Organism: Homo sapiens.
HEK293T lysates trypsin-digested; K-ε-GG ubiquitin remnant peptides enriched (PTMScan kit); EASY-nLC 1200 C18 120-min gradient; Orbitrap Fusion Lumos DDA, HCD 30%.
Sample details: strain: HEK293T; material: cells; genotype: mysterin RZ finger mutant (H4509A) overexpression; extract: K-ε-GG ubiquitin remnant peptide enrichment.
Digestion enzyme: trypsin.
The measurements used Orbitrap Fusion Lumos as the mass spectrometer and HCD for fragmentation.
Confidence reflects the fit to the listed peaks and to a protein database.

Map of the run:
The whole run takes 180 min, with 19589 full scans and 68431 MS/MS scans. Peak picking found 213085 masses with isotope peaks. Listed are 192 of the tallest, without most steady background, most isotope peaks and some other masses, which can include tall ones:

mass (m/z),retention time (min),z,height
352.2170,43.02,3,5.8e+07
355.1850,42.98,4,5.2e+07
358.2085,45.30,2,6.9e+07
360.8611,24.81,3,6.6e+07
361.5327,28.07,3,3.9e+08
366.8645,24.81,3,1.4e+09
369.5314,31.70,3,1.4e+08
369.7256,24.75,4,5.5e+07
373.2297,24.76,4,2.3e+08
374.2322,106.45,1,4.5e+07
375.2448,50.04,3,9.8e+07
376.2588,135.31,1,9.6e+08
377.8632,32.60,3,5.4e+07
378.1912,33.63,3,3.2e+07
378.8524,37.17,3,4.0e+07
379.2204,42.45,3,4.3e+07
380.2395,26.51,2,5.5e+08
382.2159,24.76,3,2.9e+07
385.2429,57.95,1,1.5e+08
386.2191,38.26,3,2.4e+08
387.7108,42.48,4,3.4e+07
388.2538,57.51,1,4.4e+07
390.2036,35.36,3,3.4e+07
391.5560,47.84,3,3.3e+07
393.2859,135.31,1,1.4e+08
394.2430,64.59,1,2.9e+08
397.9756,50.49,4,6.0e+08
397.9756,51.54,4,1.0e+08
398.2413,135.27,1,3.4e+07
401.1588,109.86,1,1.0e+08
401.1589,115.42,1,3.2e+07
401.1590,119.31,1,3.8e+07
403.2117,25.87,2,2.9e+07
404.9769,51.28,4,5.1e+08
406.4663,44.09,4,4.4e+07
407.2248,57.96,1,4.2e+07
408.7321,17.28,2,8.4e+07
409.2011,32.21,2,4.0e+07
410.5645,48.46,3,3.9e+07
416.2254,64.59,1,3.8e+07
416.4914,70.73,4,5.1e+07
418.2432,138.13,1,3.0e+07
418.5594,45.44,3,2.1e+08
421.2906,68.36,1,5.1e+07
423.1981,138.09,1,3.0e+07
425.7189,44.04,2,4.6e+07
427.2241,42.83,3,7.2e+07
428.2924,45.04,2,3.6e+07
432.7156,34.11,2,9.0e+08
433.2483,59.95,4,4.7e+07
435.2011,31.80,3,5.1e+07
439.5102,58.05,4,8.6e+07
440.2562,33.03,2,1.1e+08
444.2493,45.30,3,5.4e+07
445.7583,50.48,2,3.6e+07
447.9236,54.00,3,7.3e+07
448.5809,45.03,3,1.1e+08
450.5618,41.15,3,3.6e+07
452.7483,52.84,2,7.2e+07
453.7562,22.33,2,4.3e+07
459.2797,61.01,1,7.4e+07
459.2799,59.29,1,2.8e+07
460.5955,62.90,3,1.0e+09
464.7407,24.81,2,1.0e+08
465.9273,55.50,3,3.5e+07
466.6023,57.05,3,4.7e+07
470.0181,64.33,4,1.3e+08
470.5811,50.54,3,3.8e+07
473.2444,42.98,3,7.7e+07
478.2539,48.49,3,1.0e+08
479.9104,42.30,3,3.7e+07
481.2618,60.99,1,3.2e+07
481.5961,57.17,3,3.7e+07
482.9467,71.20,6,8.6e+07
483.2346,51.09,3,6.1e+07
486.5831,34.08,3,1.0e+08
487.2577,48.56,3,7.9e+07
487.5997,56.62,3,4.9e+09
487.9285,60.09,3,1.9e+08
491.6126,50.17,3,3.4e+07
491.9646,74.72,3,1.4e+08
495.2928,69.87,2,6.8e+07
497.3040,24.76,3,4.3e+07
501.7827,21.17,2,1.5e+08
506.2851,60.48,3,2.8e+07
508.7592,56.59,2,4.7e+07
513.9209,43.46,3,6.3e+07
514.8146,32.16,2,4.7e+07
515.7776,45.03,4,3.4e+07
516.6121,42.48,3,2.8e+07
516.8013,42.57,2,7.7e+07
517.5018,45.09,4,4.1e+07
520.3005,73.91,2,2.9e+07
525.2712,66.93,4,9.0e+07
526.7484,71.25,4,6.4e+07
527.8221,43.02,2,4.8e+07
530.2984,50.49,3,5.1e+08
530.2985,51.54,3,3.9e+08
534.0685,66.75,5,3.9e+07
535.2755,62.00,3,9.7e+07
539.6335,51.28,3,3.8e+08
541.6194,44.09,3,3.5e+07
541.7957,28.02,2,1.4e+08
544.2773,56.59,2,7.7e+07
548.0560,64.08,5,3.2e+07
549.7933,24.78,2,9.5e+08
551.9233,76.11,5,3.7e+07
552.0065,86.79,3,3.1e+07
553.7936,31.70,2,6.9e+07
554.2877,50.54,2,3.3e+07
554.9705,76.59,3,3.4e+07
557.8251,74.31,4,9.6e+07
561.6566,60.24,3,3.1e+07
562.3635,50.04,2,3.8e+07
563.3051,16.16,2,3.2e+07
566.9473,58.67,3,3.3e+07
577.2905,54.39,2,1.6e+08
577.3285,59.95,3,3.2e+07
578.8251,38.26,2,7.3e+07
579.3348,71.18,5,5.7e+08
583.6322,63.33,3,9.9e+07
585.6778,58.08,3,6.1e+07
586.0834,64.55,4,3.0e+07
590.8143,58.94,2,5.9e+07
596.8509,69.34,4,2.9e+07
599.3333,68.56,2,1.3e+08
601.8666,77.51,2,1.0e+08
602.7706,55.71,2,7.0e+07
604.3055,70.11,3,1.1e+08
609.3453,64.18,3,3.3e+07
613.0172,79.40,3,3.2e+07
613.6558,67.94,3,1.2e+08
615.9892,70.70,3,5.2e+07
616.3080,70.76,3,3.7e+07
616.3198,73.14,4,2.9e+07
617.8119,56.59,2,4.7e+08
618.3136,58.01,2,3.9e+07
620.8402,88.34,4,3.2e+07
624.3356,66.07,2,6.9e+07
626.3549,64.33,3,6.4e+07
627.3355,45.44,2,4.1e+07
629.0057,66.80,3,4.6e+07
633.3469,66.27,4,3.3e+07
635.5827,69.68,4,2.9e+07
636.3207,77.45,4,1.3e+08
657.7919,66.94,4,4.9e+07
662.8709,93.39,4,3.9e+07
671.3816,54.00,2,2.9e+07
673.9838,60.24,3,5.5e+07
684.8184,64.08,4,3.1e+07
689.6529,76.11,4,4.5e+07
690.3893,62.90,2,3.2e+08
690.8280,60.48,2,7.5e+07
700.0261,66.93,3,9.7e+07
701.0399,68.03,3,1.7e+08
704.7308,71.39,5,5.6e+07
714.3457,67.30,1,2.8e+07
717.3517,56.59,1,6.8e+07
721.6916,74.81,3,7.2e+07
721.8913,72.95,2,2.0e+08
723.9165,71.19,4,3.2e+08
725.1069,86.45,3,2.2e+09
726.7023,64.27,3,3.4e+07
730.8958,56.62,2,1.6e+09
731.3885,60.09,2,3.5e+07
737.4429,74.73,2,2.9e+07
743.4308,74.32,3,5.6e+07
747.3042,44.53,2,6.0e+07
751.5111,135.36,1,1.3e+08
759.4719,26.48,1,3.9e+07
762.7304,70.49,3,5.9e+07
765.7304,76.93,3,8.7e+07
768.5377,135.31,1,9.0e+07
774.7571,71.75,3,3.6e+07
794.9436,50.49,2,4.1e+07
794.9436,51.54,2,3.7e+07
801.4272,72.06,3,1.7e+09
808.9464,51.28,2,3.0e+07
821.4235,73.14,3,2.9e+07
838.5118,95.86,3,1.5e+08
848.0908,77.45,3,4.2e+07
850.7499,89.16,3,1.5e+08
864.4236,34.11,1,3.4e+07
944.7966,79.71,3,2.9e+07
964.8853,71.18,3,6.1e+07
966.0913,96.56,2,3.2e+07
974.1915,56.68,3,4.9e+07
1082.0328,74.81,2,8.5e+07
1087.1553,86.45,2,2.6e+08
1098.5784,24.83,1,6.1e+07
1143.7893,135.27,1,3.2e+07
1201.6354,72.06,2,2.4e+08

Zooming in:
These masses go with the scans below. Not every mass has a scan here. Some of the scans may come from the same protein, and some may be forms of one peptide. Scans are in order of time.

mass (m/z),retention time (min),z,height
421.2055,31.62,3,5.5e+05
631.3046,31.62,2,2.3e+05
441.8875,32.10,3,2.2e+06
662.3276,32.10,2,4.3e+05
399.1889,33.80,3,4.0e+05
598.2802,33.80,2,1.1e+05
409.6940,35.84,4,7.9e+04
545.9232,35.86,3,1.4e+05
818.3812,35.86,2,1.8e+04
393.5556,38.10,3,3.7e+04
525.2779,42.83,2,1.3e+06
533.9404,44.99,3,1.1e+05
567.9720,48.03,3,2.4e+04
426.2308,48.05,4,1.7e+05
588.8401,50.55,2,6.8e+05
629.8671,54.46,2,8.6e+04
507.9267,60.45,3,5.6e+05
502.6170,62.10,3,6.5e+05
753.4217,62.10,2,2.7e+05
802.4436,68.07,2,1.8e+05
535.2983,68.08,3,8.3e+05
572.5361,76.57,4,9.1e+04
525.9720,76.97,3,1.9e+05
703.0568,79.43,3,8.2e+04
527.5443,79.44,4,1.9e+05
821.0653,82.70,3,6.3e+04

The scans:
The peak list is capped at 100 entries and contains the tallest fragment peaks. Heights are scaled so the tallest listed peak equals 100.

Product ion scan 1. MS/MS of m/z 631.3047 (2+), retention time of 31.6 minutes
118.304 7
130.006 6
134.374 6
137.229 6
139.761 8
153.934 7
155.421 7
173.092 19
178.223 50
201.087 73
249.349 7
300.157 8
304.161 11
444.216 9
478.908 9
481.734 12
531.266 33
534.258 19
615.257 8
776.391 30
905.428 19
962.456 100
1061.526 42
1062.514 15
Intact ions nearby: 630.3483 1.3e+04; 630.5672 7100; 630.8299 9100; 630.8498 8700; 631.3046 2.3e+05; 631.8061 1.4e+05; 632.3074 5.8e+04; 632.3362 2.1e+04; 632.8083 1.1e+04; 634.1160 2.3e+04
Peptide matches:
- AEVGEK[+114.0429]TEER [0.99]
Protein: Lamina-associated polypeptide 2, isoforms beta/gamma (TMPO, P42167)
Explained peaks:
  304.161 y2
  534.258 y4
  776.391 y5
  905.428 y6
  962.456 y7
  481.734 y7^2+
  1061.526 y8
  531.266 y8^2+
  201.087 b2
  300.157 b3
  444.216 y6-H2O^2+
  173.092 a2

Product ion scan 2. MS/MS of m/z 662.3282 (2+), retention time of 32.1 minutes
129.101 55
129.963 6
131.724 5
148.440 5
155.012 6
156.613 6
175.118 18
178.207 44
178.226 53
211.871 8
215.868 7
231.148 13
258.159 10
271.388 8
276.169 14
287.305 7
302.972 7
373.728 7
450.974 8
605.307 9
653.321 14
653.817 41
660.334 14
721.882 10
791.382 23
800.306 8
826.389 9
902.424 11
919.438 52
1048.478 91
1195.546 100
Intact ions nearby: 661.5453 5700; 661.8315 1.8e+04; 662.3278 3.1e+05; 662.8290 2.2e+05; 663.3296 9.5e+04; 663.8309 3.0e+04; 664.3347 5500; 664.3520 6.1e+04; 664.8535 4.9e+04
Peptide matches:
- KFEQMK[+114.0429]QDR [0.99]
Protein: Polyadenylate-binding protein 1 (PABPC1, P11940)
Explained peaks:
  175.118 y1
  660.334 y4
  791.382 y5
  919.438 y6
  1048.478 y7
  1195.546 y8
  276.169 b2
  258.159 b2-H2O
  653.321 prec-H2O^2+
  653.817 prec-NH3^2+

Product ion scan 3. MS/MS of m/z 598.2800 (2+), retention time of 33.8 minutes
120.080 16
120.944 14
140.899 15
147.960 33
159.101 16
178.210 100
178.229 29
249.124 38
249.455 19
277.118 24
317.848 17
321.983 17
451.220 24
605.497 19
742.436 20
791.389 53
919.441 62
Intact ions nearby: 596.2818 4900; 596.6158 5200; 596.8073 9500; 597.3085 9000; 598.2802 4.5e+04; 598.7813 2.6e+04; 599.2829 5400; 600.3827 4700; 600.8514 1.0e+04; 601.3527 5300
Peptide matches:
- FEQMK[+114.0429]QDR [0.90]
Protein: Polyadenylate-binding protein 1 (PABPC1, P11940) (or a close relative)
Explained peaks:
  791.389 y5
  919.441 y6
  277.118 b2
  451.220 y6-H2O^2+
  249.124 a2
  120.080 Imm-F

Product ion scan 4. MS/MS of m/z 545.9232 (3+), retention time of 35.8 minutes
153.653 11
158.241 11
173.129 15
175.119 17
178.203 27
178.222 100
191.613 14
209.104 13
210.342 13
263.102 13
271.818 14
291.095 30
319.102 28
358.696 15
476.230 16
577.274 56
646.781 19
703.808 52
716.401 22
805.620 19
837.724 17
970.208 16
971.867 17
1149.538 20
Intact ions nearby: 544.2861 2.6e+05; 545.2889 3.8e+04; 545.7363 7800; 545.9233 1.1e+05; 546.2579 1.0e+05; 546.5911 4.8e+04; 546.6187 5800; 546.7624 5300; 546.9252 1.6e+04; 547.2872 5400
Peptide matches:
- KTPC[+57.0215]GEGSK[+114.0429]TWDR [0.85]
Protein: Small ribosomal subunit protein uS10 (RPS20, P60866)
Explained peaks:
  175.119 y1
  476.230 y3
  577.274 y4
  1149.538 y9
  703.808 y11^2+
  646.781 y10-NH3^2+

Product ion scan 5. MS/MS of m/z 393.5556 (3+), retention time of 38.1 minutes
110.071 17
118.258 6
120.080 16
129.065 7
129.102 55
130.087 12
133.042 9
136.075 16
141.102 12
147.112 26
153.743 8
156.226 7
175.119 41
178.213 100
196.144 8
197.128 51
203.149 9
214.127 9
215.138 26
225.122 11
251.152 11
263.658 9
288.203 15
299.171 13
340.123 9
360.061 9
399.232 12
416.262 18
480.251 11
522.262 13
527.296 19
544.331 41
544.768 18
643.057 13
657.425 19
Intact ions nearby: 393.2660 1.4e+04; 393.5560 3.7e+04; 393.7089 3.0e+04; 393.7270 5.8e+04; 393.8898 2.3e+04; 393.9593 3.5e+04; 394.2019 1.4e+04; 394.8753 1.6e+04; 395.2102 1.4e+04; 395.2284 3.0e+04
Peptide matches: not identified

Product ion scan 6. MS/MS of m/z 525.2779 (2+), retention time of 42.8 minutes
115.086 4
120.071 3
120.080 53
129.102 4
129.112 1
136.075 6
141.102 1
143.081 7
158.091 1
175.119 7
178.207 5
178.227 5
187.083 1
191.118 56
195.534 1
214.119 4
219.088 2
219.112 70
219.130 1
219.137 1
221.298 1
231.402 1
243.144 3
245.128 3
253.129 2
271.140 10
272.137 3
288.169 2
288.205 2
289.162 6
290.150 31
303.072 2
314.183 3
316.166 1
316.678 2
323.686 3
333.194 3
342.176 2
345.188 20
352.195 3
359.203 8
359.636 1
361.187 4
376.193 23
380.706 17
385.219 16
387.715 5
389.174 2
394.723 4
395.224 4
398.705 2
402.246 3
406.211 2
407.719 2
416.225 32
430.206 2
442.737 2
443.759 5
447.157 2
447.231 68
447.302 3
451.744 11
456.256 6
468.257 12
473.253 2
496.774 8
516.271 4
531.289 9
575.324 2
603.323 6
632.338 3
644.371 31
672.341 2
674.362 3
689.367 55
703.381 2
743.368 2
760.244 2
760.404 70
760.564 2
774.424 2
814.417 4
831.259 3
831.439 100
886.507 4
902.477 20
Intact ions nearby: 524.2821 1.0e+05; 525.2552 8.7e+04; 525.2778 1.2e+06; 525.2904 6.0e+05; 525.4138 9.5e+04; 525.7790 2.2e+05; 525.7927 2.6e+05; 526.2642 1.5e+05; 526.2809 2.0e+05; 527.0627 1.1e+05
Peptide matches:
- AFADRSNLR [0.85]
Protein: Zinc finger protein SNAI1 (SNAI1, O95863) (or a close relative)
Explained peaks:
  175.119 y1
  288.205 y2
  402.246 y3
  760.404 y6
  380.706 y6^2+
  831.439 y7
  416.225 y7^2+
  219.112 b2
  290.150 b3
  158.091 y1-NH3
  385.219 y3-NH3
  814.417 y7-NH3
  272.137 b3-H2O
  191.118 a2
  516.271 prec-H2O^2+
  430.206 ADRS internal
  120.080 Imm-F
  129.112 Imm-R

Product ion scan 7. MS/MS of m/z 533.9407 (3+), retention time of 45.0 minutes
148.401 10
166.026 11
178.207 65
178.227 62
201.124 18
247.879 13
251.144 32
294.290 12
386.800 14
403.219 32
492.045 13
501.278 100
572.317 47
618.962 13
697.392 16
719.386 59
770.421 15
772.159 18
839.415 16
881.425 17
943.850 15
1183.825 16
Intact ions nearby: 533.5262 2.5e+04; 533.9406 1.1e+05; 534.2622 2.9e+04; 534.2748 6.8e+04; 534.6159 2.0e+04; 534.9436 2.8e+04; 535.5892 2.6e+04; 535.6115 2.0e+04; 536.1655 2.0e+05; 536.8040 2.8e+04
Peptide matches:
- HIK[+114.0429]EAGMFAPTQR [0.90]
Protein: Choline-phosphate cytidylyltransferase A (PCYT1A, P49585)
Explained peaks:
  501.278 y4
  251.144 y4^2+
  572.317 y5
  719.386 y6
  881.425 b7

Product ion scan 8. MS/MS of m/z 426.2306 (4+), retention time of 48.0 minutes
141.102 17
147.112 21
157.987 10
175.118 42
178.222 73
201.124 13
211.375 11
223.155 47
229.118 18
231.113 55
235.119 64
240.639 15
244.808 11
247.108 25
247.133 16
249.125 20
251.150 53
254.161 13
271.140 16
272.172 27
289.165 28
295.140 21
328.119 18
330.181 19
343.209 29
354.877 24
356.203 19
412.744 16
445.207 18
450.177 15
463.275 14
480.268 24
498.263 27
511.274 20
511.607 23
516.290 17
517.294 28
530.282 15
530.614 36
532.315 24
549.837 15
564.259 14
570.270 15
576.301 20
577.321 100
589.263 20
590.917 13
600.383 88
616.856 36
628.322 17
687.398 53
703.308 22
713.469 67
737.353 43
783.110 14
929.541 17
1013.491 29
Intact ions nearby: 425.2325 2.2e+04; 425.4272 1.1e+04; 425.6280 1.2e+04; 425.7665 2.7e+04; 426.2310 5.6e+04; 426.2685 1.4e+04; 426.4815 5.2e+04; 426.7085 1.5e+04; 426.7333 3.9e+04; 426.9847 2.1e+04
Peptide matches:
- LPHVK[+114.0429]YIC[+57.0215]PHAPR [0.99]
Protein: Acyl-protein thioesterase 2 (LYPLA2, O95372)
Explained peaks:
  175.118 y1
  272.172 y2
  343.209 y3
  480.268 y4
  240.639 y4^2+
  577.321 y5
  289.165 y5^2+
  737.353 y6
  1013.491 y8
  628.322 y9^2+
  530.282 y12^3+
  254.161 y2-H2O

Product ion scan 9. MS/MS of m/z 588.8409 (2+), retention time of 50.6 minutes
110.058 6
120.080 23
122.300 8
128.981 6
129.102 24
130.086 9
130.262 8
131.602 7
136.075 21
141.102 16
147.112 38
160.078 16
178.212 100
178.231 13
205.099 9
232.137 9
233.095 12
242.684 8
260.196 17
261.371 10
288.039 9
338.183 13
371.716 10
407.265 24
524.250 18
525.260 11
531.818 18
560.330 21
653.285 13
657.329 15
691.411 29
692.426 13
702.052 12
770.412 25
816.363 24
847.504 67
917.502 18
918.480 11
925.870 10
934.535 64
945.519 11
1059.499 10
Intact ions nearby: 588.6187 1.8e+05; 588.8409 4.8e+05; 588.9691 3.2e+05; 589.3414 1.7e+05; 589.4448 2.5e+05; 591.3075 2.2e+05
Peptide matches:
- K[+114.0429]SGVGNIFIK [0.99]
Protein: Polyadenylate-binding protein 1 (PABPC1, P11940) (or a close relative)
Explained peaks:
  147.112 y1
  260.196 y2
  407.265 y3
  691.411 y6
  847.504 y8
  934.535 y9
  657.329 b6
  770.412 b7
  129.102 y1-H2O
  130.086 y1-NH3
  120.080 Imm-F

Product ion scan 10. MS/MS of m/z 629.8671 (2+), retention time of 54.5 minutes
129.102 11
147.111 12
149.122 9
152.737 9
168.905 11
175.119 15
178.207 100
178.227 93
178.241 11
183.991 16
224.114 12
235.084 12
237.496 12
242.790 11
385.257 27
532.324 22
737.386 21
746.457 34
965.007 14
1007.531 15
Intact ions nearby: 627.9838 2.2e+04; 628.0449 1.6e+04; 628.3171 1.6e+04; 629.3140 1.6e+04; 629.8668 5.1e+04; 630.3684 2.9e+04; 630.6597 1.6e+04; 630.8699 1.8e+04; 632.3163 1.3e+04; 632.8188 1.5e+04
Peptide matches:
- AAQK[+114.0429]TLFPLR [0.90]
Protein: Menin (MEN1, O00255)
Explained peaks:
  175.119 y1
  385.257 y3
  532.324 y4
  746.457 y6

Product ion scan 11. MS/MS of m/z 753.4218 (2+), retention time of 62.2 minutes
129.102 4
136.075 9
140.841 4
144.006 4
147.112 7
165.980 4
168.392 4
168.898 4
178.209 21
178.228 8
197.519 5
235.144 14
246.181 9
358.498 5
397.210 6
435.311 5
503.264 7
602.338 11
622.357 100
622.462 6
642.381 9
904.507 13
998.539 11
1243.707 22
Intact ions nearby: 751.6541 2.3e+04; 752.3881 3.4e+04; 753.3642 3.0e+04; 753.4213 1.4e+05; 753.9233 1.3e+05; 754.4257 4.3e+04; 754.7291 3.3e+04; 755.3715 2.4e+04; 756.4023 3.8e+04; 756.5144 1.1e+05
Peptide matches:
- YVPK[+114.0429]YVPLADVK [0.90]
Protein: Lamina-associated polypeptide 2, isoforms beta/gamma (TMPO, P42167)
Explained peaks:
  147.112 y1
  246.181 y2
  642.381 y6
  904.507 y8
  1243.707 y10
  622.357 y10^2+
  602.338 b4
  129.102 y1-H2O
  235.144 a2
  397.210 PLAD internal
  503.264 PK[+114.0429]Y internal
  136.075 Imm-Y

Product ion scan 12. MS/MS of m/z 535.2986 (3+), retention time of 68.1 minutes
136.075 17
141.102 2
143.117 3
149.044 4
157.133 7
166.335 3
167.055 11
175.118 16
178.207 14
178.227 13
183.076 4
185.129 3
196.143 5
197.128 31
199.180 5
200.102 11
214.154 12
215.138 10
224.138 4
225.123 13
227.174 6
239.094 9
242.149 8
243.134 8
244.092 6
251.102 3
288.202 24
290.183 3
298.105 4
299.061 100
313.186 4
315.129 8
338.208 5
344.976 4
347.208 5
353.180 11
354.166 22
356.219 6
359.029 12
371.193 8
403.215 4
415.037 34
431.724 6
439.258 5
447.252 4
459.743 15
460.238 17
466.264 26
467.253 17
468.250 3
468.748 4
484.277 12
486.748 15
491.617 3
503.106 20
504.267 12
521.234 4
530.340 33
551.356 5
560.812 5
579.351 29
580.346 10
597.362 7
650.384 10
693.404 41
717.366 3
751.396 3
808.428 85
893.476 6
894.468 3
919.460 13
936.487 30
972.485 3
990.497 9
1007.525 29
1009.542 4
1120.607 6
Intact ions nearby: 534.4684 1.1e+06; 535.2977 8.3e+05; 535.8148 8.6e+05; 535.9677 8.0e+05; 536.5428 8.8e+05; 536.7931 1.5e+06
Peptide matches:
- QLELLAQDYK[+114.0429]LR [0.99]
Protein: Mitofusin-2 (MFN2, O95140)
Explained peaks:
  175.118 y1
  288.202 y2
  530.340 y3
  693.404 y4
  347.208 y4^2+
  808.428 y5
  936.487 y6
  468.748 y6^2+
  1007.525 y7
  504.267 y7^2+
  1120.607 y8
  560.812 y8^2+
  242.149 b2
  371.193 b3
  484.277 b4
  597.362 b5
  919.460 y6-NH3
  459.743 y6-H2O^2+
  460.238 y6-NH3^2+
  990.497 y7-NH3
  224.138 b2-H2O
  225.123 b2-NH3
  353.180 b3-H2O
  354.166 b3-NH3
  466.264 b4-H2O
  467.253 b4-NH3
  579.351 b5-H2O
  650.384 b6-H2O
  893.476 b8-H2O
  894.468 b8-NH3
  214.154 a2
  157.133 LA-CO internal
  185.129 LA internal
  199.180 LL-CO internal
  200.102 AQ internal
  215.138 LE-CO internal
  227.174 LL internal
  243.134 LE internal
  244.092 QD internal
  313.186 LAQ internal
  315.129 AQD internal
  338.208 LEL-H2O internal
  356.219 LEL internal
  521.234 DYK[+114.0429] internal
  136.075 Imm-Y

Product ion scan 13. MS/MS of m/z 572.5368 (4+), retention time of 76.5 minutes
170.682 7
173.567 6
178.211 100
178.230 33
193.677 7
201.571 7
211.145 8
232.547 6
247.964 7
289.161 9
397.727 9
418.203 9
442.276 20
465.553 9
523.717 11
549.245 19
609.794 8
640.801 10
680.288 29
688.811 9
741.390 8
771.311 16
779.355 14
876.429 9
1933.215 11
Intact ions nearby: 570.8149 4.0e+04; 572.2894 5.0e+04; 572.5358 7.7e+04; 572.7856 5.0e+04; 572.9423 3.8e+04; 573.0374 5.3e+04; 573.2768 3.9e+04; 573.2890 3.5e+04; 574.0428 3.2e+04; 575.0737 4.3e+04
Peptide matches:
- KEFSPFGTITSAK[+114.0429]VMMEGGR [0.85]
Protein: Polyadenylate-binding protein 1 (PABPC1, P11940)
Explained peaks:
  289.161 y3
  418.203 y4
  549.245 y5
  680.288 y6
  779.355 y7
  640.801 y11^2+
  876.429 b8-H2O

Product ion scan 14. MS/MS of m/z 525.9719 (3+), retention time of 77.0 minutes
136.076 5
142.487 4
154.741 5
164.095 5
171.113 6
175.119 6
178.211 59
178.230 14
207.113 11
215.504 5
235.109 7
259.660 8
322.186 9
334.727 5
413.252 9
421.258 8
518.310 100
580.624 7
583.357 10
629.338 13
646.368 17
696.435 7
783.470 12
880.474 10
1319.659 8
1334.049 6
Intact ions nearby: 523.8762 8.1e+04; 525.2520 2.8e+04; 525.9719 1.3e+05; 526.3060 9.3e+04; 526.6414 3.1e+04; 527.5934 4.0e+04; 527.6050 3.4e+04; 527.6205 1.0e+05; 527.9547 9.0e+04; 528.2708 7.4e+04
Peptide matches:
- LGK[+114.0429]LGISFQPVFR [0.99]
Protein: Kinetochore-associated protein 1 (KNTC1, P50748)
Explained peaks:
  175.119 y1
  322.186 y2
  421.258 y3
  518.310 y4
  259.660 y4^2+
  646.368 y5
  880.474 y7
  171.113 b2
  413.252 b3
  583.357 b5
  696.435 b6
  783.470 b7
  629.338 y5-NH3
  207.113 SF-CO internal
  235.109 SF internal

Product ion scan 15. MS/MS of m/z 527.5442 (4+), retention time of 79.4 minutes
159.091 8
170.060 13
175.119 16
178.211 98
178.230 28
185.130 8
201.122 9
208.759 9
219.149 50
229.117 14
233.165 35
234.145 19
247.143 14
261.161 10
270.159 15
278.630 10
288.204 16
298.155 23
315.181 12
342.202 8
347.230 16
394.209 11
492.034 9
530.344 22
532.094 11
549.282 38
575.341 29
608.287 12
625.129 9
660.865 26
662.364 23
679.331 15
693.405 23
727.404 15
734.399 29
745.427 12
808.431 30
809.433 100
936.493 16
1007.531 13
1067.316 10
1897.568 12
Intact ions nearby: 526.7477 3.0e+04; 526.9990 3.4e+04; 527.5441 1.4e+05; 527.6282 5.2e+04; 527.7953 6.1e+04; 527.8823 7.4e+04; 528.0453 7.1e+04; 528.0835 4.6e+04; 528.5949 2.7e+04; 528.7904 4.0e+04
Against scan 12, this peptide measures about 503.27 Da heavier. Recurring here: that scan's y1, y2, y3, y4, y5, y6 and y7. Shifted by that mass: that scan's b2 to 745.427 (b6 here).
Peptide matches:
- FIDKQLELLAQDYK[+114.0429]LR [0.99]
Protein: Mitofusin-2 (MFN2, O95140)
Explained peaks:
  175.119 y1
  288.204 y2
  530.344 y3
  693.405 y4
  808.431 y5
  936.493 y6
  1007.531 y7
  261.161 b2
  745.427 b6
  233.165 a2

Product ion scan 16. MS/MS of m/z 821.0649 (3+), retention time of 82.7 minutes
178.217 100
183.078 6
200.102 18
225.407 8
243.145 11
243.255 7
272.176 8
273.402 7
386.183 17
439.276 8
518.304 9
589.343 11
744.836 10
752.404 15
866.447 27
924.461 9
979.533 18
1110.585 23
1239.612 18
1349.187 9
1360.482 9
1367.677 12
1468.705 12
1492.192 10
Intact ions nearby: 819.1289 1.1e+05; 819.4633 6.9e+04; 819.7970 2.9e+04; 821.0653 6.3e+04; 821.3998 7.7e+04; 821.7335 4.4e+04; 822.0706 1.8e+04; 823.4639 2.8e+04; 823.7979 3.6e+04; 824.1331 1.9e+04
Peptide matches:
- AQWITYETTQEMLNYAK[+114.0429]TR [0.99]
Protein: Kinetochore-associated protein 1 (KNTC1, P50748)
Explained peaks:
  518.304 y3
  589.343 y4
  752.404 y5
  866.447 y6
  979.533 y7
  1110.585 y8
  1239.612 y9
  1367.677 y10
  1468.705 y11
  200.102 b2
  386.183 b3
  183.078 b2-NH3

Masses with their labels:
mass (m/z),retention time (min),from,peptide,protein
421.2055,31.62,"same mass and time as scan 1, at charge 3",AEVGEK[+114.0429]TEER,TMPO
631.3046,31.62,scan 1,AEVGEK[+114.0429]TEER,TMPO
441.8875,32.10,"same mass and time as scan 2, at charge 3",KFEQMK[+114.0429]QDR,PABPC1
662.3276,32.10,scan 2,KFEQMK[+114.0429]QDR,PABPC1
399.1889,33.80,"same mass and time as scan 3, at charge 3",FEQMK[+114.0429]QDR,PABPC1 (or a close relative)
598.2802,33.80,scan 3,FEQMK[+114.0429]QDR,PABPC1 (or a close relative)
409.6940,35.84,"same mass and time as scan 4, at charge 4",KTPC[+57.0215]GEGSK[+114.0429]TWDR,RPS20
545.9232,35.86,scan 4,KTPC[+57.0215]GEGSK[+114.0429]TWDR,RPS20
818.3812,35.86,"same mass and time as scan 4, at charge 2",KTPC[+57.0215]GEGSK[+114.0429]TWDR,RPS20
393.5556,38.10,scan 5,unknown,-
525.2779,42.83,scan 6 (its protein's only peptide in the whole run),AFADRSNLR,SNAI1 (or a close relative) (rests on one peptide)
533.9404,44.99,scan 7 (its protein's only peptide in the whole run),HIK[+114.0429]EAGMFAPTQR,PCYT1A (rests on one peptide)
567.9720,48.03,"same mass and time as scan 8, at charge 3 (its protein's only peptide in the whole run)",LPHVK[+114.0429]YIC[+57.0215]PHAPR,LYPLA2 (rests on one peptide)
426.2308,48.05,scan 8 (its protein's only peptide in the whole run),LPHVK[+114.0429]YIC[+57.0215]PHAPR,LYPLA2 (rests on one peptide)
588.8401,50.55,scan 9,K[+114.0429]SGVGNIFIK,PABPC1 (or a close relative)
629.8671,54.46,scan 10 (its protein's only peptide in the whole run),AAQK[+114.0429]TLFPLR,MEN1 (rests on one peptide)
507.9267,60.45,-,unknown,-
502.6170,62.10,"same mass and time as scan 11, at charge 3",YVPK[+114.0429]YVPLADVK,TMPO
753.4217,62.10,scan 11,YVPK[+114.0429]YVPLADVK,TMPO
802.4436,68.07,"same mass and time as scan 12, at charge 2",QLELLAQDYK[+114.0429]LR,MFN2
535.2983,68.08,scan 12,QLELLAQDYK[+114.0429]LR,MFN2
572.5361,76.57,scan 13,KEFSPFGTITSAK[+114.0429]VMMEGGR,PABPC1
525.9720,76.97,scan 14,LGK[+114.0429]LGISFQPVFR,KNTC1
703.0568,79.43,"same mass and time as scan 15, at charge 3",FIDKQLELLAQDYK[+114.0429]LR,MFN2
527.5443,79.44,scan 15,FIDKQLELLAQDYK[+114.0429]LR,MFN2
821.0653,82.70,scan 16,AQWITYETTQEMLNYAK[+114.0429]TR,KNTC1

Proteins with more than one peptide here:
- Scans 1 and 11: 2 peptides of Lamina-associated polypeptide 2, isoforms beta/gamma (TMPO, P42167). These scans cover residues 329-338 and 390-401 of its 454 residues.
- Scans 2, 3, 9 and 13: 4 peptides of Polyadenylate-binding protein 1 (PABPC1, P11940). These scans cover residues 95-104, 279-287 and 312-331 of its 636 residues. 2 of the peptides could also come from a close relative.
- Scans 12 and 15: 2 peptides of Mitofusin-2 (MFN2, O95140). These scans cover residues 403-418 of its 757 residues.
- Scans 14 and 16: 2 peptides of Kinetochore-associated protein 1 (KNTC1, P50748). These scans cover residues 478-496 and 1411-1423 of its 2209 residues.